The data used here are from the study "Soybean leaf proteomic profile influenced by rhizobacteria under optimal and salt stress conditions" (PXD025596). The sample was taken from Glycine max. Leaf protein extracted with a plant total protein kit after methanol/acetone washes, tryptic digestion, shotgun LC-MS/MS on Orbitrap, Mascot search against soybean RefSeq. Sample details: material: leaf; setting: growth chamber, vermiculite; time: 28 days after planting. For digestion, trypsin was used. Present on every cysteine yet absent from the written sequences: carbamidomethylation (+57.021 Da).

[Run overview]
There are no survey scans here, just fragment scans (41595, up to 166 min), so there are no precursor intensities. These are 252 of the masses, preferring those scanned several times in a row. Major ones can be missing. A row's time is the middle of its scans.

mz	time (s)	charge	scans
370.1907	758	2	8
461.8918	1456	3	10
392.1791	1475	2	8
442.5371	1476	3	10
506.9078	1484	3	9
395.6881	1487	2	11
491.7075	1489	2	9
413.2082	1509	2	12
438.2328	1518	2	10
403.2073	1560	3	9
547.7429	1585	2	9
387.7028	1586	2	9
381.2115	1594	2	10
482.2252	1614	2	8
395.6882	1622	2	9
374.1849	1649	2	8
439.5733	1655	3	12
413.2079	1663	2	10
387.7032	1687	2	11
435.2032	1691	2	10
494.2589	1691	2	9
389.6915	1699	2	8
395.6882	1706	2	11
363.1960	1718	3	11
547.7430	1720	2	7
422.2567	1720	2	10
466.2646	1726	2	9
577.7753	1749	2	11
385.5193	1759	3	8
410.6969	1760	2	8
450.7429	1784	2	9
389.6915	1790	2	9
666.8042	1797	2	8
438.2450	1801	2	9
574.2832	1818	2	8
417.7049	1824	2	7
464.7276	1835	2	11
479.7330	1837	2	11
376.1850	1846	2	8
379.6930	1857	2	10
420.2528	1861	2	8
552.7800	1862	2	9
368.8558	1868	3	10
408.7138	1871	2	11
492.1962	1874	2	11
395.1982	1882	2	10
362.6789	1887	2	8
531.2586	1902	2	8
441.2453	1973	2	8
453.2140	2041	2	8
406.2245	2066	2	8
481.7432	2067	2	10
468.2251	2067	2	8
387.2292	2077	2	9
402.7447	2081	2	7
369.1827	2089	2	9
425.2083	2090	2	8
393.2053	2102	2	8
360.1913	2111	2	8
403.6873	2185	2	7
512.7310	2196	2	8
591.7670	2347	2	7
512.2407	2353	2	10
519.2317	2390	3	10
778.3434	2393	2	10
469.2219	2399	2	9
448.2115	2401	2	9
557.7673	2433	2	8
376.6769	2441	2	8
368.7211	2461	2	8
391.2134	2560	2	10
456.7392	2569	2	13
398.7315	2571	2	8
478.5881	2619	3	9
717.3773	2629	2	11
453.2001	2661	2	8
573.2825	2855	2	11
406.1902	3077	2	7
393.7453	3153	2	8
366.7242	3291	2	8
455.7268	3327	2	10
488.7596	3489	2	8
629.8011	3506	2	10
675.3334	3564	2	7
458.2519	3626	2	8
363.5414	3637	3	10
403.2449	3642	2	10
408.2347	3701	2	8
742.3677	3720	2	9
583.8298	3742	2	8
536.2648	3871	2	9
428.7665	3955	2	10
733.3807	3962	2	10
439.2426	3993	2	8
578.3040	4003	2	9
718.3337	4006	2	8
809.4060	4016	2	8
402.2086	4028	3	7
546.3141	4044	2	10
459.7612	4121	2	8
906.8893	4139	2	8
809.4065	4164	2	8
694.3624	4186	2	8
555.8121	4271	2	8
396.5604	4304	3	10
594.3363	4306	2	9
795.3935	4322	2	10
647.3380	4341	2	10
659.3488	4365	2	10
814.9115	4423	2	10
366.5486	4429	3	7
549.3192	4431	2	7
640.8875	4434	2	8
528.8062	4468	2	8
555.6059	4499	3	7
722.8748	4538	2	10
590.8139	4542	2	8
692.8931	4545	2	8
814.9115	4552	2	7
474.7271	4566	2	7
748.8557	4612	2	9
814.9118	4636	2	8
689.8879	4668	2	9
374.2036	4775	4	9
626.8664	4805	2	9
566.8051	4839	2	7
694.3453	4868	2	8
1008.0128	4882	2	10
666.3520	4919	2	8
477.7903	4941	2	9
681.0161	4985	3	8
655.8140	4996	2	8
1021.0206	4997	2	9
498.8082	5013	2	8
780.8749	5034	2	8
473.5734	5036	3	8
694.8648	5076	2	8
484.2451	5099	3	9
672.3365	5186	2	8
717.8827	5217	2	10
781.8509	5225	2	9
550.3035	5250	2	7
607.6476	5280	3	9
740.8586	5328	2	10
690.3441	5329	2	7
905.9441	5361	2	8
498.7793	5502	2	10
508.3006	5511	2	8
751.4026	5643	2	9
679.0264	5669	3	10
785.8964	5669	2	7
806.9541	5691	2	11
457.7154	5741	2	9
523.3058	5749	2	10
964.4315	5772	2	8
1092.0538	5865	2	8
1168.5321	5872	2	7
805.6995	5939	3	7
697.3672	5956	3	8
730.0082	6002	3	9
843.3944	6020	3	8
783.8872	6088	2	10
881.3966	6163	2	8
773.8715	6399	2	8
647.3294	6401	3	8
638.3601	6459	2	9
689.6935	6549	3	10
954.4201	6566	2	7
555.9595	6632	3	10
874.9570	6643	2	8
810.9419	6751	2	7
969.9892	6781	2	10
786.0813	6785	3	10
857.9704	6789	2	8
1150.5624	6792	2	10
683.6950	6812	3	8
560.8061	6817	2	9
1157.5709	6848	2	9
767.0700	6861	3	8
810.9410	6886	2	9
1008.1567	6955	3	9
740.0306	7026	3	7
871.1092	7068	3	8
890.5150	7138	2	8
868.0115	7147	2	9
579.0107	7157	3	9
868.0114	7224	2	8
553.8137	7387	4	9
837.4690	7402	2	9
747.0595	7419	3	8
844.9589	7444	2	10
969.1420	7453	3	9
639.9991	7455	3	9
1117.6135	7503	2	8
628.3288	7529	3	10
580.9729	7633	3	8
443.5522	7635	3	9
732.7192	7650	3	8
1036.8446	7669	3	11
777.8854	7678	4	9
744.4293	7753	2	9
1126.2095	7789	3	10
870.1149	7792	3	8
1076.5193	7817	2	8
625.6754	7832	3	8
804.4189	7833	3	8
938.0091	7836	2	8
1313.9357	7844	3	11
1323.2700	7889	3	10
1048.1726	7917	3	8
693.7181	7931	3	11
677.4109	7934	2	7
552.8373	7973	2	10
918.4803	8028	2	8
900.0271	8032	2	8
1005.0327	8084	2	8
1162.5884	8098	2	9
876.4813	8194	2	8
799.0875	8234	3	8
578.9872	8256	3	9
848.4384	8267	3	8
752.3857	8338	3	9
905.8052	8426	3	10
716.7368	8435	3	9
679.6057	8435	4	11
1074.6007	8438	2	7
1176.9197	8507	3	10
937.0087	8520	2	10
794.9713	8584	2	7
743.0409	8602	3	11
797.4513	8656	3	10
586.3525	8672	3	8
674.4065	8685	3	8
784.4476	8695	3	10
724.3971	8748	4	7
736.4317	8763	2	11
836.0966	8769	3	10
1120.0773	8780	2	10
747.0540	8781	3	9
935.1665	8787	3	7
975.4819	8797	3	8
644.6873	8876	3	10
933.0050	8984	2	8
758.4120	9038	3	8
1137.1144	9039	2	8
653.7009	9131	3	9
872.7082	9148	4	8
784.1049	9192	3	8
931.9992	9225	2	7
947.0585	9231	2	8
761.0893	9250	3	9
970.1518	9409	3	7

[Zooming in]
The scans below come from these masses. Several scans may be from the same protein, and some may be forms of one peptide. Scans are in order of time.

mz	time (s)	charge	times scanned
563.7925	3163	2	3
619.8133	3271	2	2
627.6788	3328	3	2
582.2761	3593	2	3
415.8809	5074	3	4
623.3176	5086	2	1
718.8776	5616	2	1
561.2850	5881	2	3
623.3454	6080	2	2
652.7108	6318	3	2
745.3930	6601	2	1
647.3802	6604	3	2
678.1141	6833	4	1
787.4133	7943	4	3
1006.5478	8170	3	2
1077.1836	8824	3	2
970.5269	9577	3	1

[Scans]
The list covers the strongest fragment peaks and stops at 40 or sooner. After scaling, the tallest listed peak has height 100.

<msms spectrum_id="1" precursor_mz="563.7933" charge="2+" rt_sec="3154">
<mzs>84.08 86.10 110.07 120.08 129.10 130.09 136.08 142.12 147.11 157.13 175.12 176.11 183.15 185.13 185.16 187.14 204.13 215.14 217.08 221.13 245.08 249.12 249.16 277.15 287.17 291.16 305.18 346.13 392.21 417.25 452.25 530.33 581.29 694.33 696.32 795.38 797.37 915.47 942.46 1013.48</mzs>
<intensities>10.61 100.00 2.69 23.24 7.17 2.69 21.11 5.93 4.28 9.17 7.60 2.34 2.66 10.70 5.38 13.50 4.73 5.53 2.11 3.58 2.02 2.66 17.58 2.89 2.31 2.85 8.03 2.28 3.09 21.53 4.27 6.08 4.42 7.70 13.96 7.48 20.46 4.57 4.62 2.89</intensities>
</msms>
Peptide candidates:
1) IAFTGSSATGSK (0.99)
From: aminobutyraldehyde dehydrogenase (BADH2, B0M1A5)
Fragment annotation:
147.11: y1 +K
291.16: y3 +GS
392.21: y4 +T
694.33: y8
795.38: y9 +T
942.46: y10 +F
1013.48: y11 +A
185.13: b2 +IA
129.10: y1-18
130.09: y1-17
157.13: a2
221.13: int. FT-28
249.12: int. FT
84.08: imm K-17
86.10: imm L/I
120.08: imm F

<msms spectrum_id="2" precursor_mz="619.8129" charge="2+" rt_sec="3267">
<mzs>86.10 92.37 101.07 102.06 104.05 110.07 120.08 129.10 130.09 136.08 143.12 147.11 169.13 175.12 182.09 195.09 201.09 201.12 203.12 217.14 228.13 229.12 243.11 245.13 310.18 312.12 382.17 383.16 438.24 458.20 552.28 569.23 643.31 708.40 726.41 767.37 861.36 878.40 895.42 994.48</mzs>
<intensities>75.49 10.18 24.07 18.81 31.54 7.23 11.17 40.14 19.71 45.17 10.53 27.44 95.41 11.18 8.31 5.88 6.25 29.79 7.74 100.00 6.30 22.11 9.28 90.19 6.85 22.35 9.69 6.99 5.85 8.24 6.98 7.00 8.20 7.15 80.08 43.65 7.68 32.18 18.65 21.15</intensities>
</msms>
Peptide candidates:
1) LMVQGSANQYK (0.99)
From: Uncharacterized protein (C6T8D6)
Fragment annotation:
147.11: y1 +K
310.18: y2 +Y
438.24: y3 +Q
552.28: y4 +N
767.37: y7 +GSA
895.42: y8 +Q
245.13: b2 +LM
129.10: y1-18
130.09: y1-17
878.40: y8-17
217.14: a2
228.13: int. VQ
243.11: int. NQ
86.10: imm L/I
101.07: imm Q
104.05: imm M
136.08: imm Y

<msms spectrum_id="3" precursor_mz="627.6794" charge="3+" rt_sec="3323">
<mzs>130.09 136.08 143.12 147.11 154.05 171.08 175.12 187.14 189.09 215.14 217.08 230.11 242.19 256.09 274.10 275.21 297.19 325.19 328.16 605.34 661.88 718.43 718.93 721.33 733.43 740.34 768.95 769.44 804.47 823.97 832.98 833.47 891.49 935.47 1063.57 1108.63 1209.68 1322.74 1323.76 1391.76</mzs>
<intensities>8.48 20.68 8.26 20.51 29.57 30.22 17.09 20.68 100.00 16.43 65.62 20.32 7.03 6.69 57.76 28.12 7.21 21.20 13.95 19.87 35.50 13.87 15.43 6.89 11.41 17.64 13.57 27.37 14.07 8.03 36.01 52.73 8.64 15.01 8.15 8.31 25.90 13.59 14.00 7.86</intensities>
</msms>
Peptide candidates:
1) SEGATILTGGSRPEHLKK (0.99)
From: aminobutyraldehyde dehydrogenase (BADH2, B0M1A5)
Fragment annotation:
147.11: y1 +K
275.21: y2 +K
1108.63: y10
1209.68: y11 +T
605.34: y11^2
1322.74: y12 +L
661.88: y12^2
718.43: y13^2 +I
768.95: y14^2 +T
804.47: y15^2 +A
832.98: y16^2 +G
217.08: b2 +SE
274.10: b3 +G
130.09: y1-17
733.43: y6-18
823.97: y16-18^2
256.09: b3-18
189.09: a2
187.14: int. TI-28
215.14: int. TI
230.11: int. GAT
242.19: int. LK
718.93: y13^2 M+1
833.47: y16^2 M+1
1323.76: y12 M+1

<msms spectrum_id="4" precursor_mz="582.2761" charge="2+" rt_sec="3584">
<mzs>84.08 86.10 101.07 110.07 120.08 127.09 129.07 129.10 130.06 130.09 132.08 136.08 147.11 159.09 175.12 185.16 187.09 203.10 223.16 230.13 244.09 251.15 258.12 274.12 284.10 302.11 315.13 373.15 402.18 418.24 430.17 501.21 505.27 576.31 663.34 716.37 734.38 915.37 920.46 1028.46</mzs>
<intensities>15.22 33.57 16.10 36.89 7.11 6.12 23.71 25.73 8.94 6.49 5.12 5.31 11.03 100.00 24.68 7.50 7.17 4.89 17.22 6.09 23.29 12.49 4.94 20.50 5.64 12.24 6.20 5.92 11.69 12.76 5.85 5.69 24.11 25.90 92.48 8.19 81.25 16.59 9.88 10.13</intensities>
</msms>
Peptide candidates:
1) GADWASASGSVR (0.99)
From: aminobutyraldehyde dehydrogenase (BADH2, B0M1A5)
Fragment annotation:
175.12: y1 +R
418.24: y4 +GSV
505.27: y5 +S
576.31: y6 +A
663.34: y7 +S
734.38: y8 +A
920.46: y9 +W
129.07: b2 +GA
244.09: b3 +D
430.17: b4 +W
501.21: b5 +A
716.37: y8-18
101.07: a2
402.18: a4
230.13: int. WA-28
258.12: int. WA
274.12: int. DW-28
302.11: int. DW
373.15: int. ADW
159.09: imm W

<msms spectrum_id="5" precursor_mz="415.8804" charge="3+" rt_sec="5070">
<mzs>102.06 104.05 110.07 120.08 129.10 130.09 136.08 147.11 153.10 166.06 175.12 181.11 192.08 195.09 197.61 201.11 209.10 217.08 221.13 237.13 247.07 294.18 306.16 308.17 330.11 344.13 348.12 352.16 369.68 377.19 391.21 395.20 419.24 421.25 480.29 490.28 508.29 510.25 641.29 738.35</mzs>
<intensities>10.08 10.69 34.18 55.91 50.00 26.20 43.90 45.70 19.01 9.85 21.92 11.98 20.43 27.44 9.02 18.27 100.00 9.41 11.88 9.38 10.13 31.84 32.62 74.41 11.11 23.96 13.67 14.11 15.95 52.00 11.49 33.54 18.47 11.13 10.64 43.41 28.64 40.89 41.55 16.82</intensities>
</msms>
Peptide candidates:
1) AHVSLPMDTFK (0.99)
From: aminobutyraldehyde dehydrogenase (BADH2, B0M1A5)
Fragment annotation:
147.11: y1 +K
294.18: y2 +F
510.25: y4 +DT
641.29: y5 +M
738.35: y6 +P
369.68: y6^2
209.10: b2 +AH
308.17: b3 +V
395.20: b4 +S
508.29: b5 +L
129.10: y1-18
130.09: y1-17
377.19: b4-18
490.28: b5-18
181.11: a2
480.29: a5
217.08: int. DT
237.13: int. HV
247.07: int. MD
330.11: int. MDT-18
344.13: int. PMD
348.12: int. MDT
104.05: imm M
110.07: imm H
120.08: imm F

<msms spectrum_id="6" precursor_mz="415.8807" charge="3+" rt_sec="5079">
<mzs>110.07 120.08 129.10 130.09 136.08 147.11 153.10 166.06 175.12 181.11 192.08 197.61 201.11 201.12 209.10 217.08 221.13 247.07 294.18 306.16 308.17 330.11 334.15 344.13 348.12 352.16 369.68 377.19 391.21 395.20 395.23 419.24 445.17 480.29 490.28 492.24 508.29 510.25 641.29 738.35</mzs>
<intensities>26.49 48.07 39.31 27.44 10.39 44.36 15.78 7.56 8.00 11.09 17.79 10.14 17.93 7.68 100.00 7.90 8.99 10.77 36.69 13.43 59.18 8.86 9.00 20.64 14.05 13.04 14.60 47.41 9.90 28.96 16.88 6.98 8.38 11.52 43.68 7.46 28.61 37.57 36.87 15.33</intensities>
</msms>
Same precursor as scan 5 and at about the same time. Recurring here: scan 5's b4, b5, y1, y2, y4, y5, y6 and y6^2.
Peptide candidates:
1) AHVSLPMDTFK (0.99)
From: aminobutyraldehyde dehydrogenase (BADH2, B0M1A5)
Fragment annotation:
147.11: y1 +K
294.18: y2 +F
395.23: y3 +T
510.25: y4 +D
641.29: y5 +M
738.35: y6 +P
369.68: y6^2
209.10: b2 +AH
308.17: b3 +V
395.20: b4 +S
508.29: b5 +L
129.10: y1-18
130.09: y1-17
377.19: b4-18
490.28: b5-18
181.11: a2
480.29: a5
201.12: int. SL
217.08: int. DT
247.07: int. MD
330.11: int. MDT-18
344.13: int. PMD
348.12: int. MDT
445.17: int. PMDT
110.07: imm H
120.08: imm F

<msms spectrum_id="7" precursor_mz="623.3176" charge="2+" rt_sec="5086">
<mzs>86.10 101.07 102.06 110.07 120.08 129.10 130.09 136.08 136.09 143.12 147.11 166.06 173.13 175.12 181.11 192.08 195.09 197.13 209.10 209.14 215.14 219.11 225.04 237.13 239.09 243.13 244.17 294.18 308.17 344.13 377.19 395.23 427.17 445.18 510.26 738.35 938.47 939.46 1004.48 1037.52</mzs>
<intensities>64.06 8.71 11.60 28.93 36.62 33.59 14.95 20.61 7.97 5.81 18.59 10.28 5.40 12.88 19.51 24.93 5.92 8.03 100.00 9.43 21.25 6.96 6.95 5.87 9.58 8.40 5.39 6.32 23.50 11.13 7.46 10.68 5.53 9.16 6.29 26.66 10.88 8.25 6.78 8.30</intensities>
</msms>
Same neutral mass as scan 6, at another charge and at about the same time. Shared peaks include that scan's b2, b3, y1, y2, y4 and y6.
Peptide candidates:
1) AHVSLPMDTFK (0.99)
From: aminobutyraldehyde dehydrogenase (BADH2, B0M1A5)
Fragment annotation:
147.11: y1 +K
294.18: y2 +F
510.26: y4 +DT
738.35: y6 +PM
938.47: y8 +SL
209.10: b2 +AH
308.17: b3 +V
129.10: y1-18
130.09: y1-17
377.19: b4-18
181.11: a2
209.14: int. HV-28
237.13: int. HV
344.13: int. PMD
445.18: int. PMDT
86.10: imm L/I
110.07: imm H
120.08: imm F

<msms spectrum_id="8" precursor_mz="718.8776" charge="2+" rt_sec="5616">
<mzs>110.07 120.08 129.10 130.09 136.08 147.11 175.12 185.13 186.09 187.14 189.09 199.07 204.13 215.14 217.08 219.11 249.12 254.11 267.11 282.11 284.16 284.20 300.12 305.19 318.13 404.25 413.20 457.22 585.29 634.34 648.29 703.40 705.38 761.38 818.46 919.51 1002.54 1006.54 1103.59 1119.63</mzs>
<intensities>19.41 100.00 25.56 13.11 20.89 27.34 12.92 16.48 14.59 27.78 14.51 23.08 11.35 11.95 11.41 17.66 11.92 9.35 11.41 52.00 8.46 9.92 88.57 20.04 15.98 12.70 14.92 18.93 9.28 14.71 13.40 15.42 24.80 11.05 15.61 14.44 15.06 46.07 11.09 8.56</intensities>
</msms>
Peptide candidates:
1) DTTISTLATEVSAK (0.99)
From: MPN domain-containing protein (LOC100790393, I1LMP2)
Fragment annotation:
147.11: y1 +K
305.19: y3 +SA
404.25: y4 +V
634.34: y6 +TE
705.38: y7 +A
818.46: y8 +L
919.51: y9 +T
1006.54: y10 +S
1119.63: y11 +I
217.08: b2 +DT
318.13: b3 +T
129.10: y1-18
130.09: y1-17
199.07: b2-18
300.12: b3-18
413.20: b4-18
189.09: a2
185.13: int. LA
187.14: int. TI-28
215.14: int. TI
Likely also present: GGAFTGEISVEQLK (2+, m/z 718.38): b3 186.09, y6 703.40, y9 1002.54, y10 1103.59

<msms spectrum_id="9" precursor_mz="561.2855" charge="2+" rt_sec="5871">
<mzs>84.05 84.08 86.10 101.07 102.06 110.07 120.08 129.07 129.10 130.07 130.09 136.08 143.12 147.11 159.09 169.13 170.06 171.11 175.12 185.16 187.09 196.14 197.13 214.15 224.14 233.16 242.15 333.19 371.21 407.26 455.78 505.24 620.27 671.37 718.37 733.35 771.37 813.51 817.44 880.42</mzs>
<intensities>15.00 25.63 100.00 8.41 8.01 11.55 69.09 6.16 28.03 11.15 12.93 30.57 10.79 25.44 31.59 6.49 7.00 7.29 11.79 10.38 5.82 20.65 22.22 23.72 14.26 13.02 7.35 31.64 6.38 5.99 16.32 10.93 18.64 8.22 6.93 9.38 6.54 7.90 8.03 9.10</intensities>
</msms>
Peptide candidates:
1) QLFIDGDWK (0.99)
From: aminobutyraldehyde dehydrogenase (BADH2, B0M1A5)
Fragment annotation:
147.11: y1 +K
333.19: y2 +W
505.24: y4 +GD
620.27: y5 +D
733.35: y6 +I
880.42: y7 +F
242.15: b2 +QL
129.10: y1-18
130.09: y1-17
224.14: b2-18
371.21: b3-18
771.37: b7-18
101.07: a1
214.15: a2
84.05: imm Q-17
84.08: imm K-17
86.10: imm L/I
120.08: imm F
159.09: imm W

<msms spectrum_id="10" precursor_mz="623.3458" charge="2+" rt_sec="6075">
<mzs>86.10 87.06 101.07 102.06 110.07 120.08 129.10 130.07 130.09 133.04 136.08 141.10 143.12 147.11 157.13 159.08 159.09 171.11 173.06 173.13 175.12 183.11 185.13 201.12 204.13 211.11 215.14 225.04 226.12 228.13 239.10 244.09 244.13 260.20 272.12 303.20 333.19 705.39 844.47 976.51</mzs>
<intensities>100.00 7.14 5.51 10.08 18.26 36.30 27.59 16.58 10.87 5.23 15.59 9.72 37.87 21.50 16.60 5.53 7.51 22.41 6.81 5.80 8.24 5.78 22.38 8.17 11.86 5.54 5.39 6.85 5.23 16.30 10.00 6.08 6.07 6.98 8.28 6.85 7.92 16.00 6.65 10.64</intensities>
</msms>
Peptide candidates:
1) GIVDCVQTIIK (0.90)
From: Uncharacterized protein (C6T8D6)
Fragment annotation:
147.11: y1 +K
260.20: y2 +I
976.51: y8
171.11: b2 +GI
129.10: y1-18
130.09: y1-17
844.47: y7-17
143.12: a2
86.10: imm L/I
101.07: imm Q
133.04: imm C(cam)

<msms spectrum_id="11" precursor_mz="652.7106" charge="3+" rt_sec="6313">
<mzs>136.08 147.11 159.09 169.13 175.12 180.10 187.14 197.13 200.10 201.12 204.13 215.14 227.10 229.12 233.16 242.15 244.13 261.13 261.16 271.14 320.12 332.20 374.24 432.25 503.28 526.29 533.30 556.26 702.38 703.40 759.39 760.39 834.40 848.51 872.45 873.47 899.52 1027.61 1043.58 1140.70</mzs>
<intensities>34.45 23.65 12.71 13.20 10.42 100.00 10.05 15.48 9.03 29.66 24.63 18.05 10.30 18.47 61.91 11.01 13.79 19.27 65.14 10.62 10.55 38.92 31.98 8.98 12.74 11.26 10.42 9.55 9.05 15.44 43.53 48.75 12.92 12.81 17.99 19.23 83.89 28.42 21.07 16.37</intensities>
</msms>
Peptide candidates:
1) IM(+15.99)TAAAQLIKPVSLELGGK (0.99)
From: aminobutyraldehyde dehydrogenase (BADH2, B0M1A5)
Fragment annotation:
147.11: y1 +K
204.13: y2 +G
261.16: y3 +G
374.24: y4 +L
503.28: y5 +E
703.40: y7 +SL
899.52: y9 +PV
1027.61: y10 +K
1140.70: y11 +I
848.51: y17^2
261.13: b2 +IM(+15.99)
244.13: y3-17
197.13: b2-64
271.14: int. AAQ
320.12: int. M(+15.99)TA
526.29: int. PVSLE

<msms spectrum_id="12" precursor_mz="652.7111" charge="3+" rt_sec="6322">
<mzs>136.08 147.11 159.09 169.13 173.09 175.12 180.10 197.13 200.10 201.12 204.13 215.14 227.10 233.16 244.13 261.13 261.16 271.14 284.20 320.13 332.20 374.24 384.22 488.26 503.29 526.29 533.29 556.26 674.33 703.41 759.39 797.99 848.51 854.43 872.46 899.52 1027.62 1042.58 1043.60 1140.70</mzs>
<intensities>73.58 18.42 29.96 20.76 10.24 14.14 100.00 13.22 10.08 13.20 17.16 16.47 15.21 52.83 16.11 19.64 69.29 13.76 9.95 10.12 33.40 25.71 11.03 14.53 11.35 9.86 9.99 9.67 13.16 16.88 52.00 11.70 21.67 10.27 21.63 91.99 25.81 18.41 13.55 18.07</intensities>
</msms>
The same precursor as scan 11 and at about the same time. Recurring here: scan 11's y3, y4, y5, y7, y9, y10, y11 and y17^2.
Peptide candidates:
1) IM(+15.99)TAAAQLIKPVSLELGGK (0.99)
From: aminobutyraldehyde dehydrogenase (BADH2, B0M1A5)
Fragment annotation:
147.11: y1 +K
204.13: y2 +G
261.16: y3 +G
374.24: y4 +L
503.29: y5 +E
703.41: y7 +SL
899.52: y9 +PV
1027.62: y10 +K
1140.70: y11 +I
797.99: y16^2
848.51: y17^2 +T
261.13: b2 +IM(+15.99)
244.13: y3-17
197.13: b2-64
271.14: int. AAQ
320.13: int. M(+15.99)TA
384.22: int. AAQL
526.29: int. PVSLE

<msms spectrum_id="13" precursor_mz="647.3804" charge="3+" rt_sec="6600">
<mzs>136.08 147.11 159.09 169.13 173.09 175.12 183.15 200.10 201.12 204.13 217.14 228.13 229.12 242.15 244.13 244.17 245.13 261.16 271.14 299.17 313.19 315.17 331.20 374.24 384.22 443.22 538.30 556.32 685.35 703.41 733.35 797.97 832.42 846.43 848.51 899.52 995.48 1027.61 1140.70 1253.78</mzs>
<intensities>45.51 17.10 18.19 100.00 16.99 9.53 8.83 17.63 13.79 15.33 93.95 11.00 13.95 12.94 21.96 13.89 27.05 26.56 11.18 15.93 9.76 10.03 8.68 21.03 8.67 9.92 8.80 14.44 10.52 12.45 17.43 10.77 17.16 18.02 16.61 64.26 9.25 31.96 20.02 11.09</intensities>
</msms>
Against scan 11, this peptide measures about 15.99 Da lighter. The peaks in common include that scan's y2, y3, y4, y7, y9, y10, y11 and y17^2. Moved by the same mass: that scan's b2 to 245.13.
Peptide candidates:
1) IMTAAAQLIKPVSLELGGK (0.99)
From: aminobutyraldehyde dehydrogenase (BADH2, B0M1A5)
Fragment annotation:
147.11: y1 +K
204.13: y2 +G
261.16: y3 +G
374.24: y4 +L
703.41: y7 +SLE
899.52: y9 +PV
1027.61: y10 +K
1140.70: y11 +I
1253.78: y12 +L
797.97: y16^2
848.51: y17^2 +T
245.13: b2 +IM
244.13: y3-17
217.14: a2
173.09: int. TA
200.10: int. AQ
201.12: int. SL
228.13: int. LGG
242.15: int. QL
271.14: int. AAQ
313.19: int. AQL
315.17: int. TAAA
384.22: int. AAQL
Likely also present: KAQVEEFYVITWDSPK (3+, m/z 647.33): y2 244.17, y3 331.20, y6 733.35, b7 832.42, y7 846.43

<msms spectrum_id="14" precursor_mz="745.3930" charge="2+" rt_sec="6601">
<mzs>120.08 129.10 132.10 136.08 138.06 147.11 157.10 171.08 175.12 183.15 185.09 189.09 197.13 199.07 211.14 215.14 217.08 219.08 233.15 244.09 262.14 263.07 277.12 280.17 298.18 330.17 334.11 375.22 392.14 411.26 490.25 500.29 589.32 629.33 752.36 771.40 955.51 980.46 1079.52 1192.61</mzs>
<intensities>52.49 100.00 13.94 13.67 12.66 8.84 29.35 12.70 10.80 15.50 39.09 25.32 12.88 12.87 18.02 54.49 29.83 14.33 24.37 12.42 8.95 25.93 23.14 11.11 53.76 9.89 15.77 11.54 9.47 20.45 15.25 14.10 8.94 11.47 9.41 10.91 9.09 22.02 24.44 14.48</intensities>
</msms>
Peptide candidates:
1) SPIIVFEDVDLDK (0.99)
From: aminobutyraldehyde dehydrogenase (BADH2, B0M1A5)
Fragment annotation:
147.11: y1 +K
262.14: y2 +D
375.22: y3 +L
490.25: y4 +D
589.32: y5 +V
980.46: y8 +FED
1079.52: y9 +V
1192.61: y10 +I
185.09: b2 +SP
298.18: b3 +I
411.26: b4 +I
129.10: y1-18
280.17: b3-18
157.10: a2
392.14: int. FED
120.08: imm F

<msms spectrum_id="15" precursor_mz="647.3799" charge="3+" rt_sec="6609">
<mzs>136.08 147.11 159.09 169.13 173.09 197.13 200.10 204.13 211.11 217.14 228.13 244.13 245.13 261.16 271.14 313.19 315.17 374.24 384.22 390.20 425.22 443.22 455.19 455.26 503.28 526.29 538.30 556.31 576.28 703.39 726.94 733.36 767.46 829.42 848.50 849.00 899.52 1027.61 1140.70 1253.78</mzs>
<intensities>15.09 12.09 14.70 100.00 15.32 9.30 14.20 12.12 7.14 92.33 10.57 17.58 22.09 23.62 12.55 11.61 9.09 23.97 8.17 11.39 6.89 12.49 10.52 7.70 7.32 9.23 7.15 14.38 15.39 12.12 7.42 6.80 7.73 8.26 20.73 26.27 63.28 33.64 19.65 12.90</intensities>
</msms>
Same precursor as scan 13 and at about the same time. Shared peaks include scan 13's y3, y4, y7, y9, y10, y11, y12 and y17^2.
Peptide candidates:
1) IMTAAAQLIKPVSLELGGK (0.99)
From: aminobutyraldehyde dehydrogenase (BADH2, B0M1A5)
Fragment annotation:
147.11: y1 +K
204.13: y2 +G
261.16: y3 +G
374.24: y4 +L
503.28: y5 +E
703.39: y7 +SL
899.52: y9 +PV
1027.61: y10 +K
1140.70: y11 +I
1253.78: y12 +L
726.94: y14^2 +AQ
848.50: y17^2 +TAA
245.13: b2 +IM
244.13: y3-17
217.14: a2
169.13: int. PV-28
173.09: int. TA
197.13: int. PV
200.10: int. AQ
228.13: int. LGG
271.14: int. AAQ
313.19: int. AQL
315.17: int. TAAA
384.22: int. AAQL
526.29: int. PVSLE
849.00: y17^2 M+1

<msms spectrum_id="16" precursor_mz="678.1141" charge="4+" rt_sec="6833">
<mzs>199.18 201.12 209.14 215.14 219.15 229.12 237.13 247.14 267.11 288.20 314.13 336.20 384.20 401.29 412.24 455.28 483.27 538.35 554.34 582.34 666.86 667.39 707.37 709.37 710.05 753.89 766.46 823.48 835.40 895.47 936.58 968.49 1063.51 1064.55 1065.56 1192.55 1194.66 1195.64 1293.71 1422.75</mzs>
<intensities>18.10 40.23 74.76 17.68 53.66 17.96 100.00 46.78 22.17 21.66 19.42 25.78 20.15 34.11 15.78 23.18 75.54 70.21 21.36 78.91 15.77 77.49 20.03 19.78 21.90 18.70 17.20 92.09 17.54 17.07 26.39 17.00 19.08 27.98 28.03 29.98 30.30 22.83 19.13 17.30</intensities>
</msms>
Peptide candidates:
1) VFVHVPSEIAAHEVEEIGVEHLLR (0.99)
From: MPN domain-containing protein (LOC100790393, I1LMP2)
Fragment annotation:
288.20: y2 +LR
401.29: y3 +L
538.35: y4 +H
667.39: y5 +E
766.46: y6 +V
823.48: y7 +G
412.24: y7^2
1194.66: y10 +EEI
1293.71: y11 +V
1422.75: y12 +E
1064.55: y19^2
710.05: y19^3
247.14: b2 +VF
483.27: b4 +VH
582.34: b5 +V
895.47: b8 +PSE
219.15: a2
455.28: a4
554.34: a5
201.12: int. EV-28
209.14: int. VH-28
229.12: int. EV
237.13: int. VH
267.11: int. HE
314.13: int. PSE
336.20: int. VHV
384.20: int. FVH

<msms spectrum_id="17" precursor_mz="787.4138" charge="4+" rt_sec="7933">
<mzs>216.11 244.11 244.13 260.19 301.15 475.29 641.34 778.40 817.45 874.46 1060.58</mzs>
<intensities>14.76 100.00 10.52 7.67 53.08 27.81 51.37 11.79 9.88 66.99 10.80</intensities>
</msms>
Peptide candidates:
1) GFPHTNFPIALGHEGVGIIESVGDQVTNLK (0.60)
From: Enoyl reductase (ER) domain-containing protein (LOC100500200, A0A0R0HA20), if the peptide is right
Fragment annotation:
260.19: y2 +LK
475.29: y4 +TN
817.45: y7 +DQV
874.46: y8 +G
1060.58: y10 +SV

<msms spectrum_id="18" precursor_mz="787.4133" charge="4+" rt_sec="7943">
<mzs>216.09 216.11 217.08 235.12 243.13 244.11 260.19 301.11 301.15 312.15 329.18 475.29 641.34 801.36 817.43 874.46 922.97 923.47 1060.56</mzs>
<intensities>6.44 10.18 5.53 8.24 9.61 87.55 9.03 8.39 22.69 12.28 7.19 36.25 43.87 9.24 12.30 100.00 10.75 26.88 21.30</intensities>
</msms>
Peptide candidates:
1) GFPHTNFPIALGHEGVGIIESVGDQVTNLK (0.60)
From: Enoyl reductase (ER) domain-containing protein (LOC100500200, A0A0R0HA20), if the peptide is right
Fragment annotation:
260.19: y2 +LK
475.29: y4 +TN
817.43: y7 +DQV
874.46: y8 +G
1060.56: y10 +SV
801.36: b7
922.97: b18^2
216.09: int. TN
217.08: int. ES
235.12: int. PH
243.13: int. IE
301.11: int. GDQ
329.18: int. QVT

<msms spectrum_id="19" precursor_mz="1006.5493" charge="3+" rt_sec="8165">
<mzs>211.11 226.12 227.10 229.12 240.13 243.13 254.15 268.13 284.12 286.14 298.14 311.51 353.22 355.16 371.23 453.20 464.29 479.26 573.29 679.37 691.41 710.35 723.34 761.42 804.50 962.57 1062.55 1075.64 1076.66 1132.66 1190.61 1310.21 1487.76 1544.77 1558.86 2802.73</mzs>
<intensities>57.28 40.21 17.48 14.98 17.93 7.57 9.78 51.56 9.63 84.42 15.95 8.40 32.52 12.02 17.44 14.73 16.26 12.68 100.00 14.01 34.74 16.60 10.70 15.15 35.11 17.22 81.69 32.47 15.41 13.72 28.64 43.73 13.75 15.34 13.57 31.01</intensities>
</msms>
Peptide candidates:
1) EVGLPPGVLNILTGLGPEAGAPLAAHPDVDK (0.90)
From: aminobutyraldehyde dehydrogenase (BADH2, B0M1A5)
Fragment annotation:
573.29: y5
710.35: y6 +H
1062.55: y10
1190.61: y12 +GA
1487.76: y15 +PEA
1544.77: y16 +G
1310.21: y27^2
229.12: b2 +EV
286.14: b3 +G
211.11: b2-18
268.13: b3-18
226.12: int. GAP
227.10: int. PE
254.15: int. PGV
284.12: int. GPE
298.14: int. PEA
353.22: int. APLA
355.16: int. GPEA
464.29: int. PPGVL

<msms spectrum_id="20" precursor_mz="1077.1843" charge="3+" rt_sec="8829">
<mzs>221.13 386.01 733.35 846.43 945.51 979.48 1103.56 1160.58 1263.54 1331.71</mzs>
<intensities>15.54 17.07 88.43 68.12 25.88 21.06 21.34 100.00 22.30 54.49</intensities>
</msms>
Peptide candidates:
1) TFSTEEEAIDLANDTVYGLGSAVISNDLER (0.60)
From: aminobutyraldehyde dehydrogenase (BADH2, B0M1A5), if the peptide is right
Fragment annotation:
733.35: y6
846.43: y7 +I
945.51: y8 +V
1103.56: y10 +SA
1160.58: y11 +G
221.13: a2

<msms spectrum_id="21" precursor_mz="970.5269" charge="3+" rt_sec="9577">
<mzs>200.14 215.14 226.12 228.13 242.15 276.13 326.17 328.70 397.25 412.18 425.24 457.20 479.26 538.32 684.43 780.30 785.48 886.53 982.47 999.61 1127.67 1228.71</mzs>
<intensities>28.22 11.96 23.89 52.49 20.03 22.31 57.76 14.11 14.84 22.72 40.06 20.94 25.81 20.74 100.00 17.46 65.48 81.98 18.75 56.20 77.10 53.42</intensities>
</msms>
Peptide candidates:
1) NLNDPENAIIGAFAGALTGAITTPLDVIK (0.90)
From: Uncharacterized protein (C6T8D6)
Fragment annotation:
684.43: y6
785.48: y7 +T
886.53: y8 +T
999.61: y9 +I
1127.67: y11 +GA
1228.71: y12 +T
228.13: b2 +NL
457.20: b4 +ND
200.14: a2
215.14: int. LT
242.15: int. IGA
276.13: int. GAF
326.17: int. PLD
412.18: int. PENA
425.24: int. PLDV
538.32: int. PLDVI

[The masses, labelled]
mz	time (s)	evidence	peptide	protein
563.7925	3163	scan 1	IAFTGSSATGSK	BADH2
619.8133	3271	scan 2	LMVQGSANQYK	Uncharacterized protein (C6T8D6)
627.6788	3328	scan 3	SEGATILTGGSRPEHLKK	BADH2
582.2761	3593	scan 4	GADWASASGSVR	BADH2
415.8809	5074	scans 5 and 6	AHVSLPMDTFK	BADH2
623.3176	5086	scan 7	AHVSLPMDTFK	BADH2
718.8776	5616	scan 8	DTTISTLATEVSAK	MPN domain-containing protein (I1LMP2)
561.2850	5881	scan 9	QLFIDGDWK	BADH2
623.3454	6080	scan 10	GIVDCVQTIIK	Uncharacterized protein (C6T8D6)
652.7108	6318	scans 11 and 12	IM(+15.99)TAAAQLIKPVSLELGGK	BADH2
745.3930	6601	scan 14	SPIIVFEDVDLDK	BADH2
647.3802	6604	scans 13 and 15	IMTAAAQLIKPVSLELGGK	BADH2
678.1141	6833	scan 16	VFVHVPSEIAAHEVEEIGVEHLLR	MPN domain-containing protein (I1LMP2)
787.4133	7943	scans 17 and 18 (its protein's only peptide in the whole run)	GFPHTNFPIALGHEGVGIIESVGDQVTNLK (uncertain)	Enoyl reductase (ER) domain-containing protein (A0A0R0HA20), if the peptide is right (rests on one peptide)
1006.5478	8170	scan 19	EVGLPPGVLNILTGLGPEAGAPLAAHPDVDK	BADH2
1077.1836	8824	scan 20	TFSTEEEAIDLANDTVYGLGSAVISNDLER (uncertain)	BADH2, if the peptide is right
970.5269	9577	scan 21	NLNDPENAIIGAFAGALTGAITTPLDVIK	Uncharacterized protein (C6T8D6)

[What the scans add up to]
- Scans 1, 3, 4, 5, 6, 7, 9, 11, 12, 13, 14, 15 and 19: 8 peptides of aminobutyraldehyde dehydrogenase (BADH2, B0M1A5). These scans cover residues 9-17, 63-74, 134-144, 203-277 and 354-371 of its 503 residues. Scan 20 may belong here too.
- Scans 2, 10 and 21: 3 peptides of Uncharacterized protein (C6T8D6). These scans cover residues 101-129 and 132-153 of its 207 residues.
- Scans 8 and 16: 2 peptides of MPN domain-containing protein (LOC100790393, I1LMP2). These scans cover residues 162-185 and 189-202 of its 309 residues.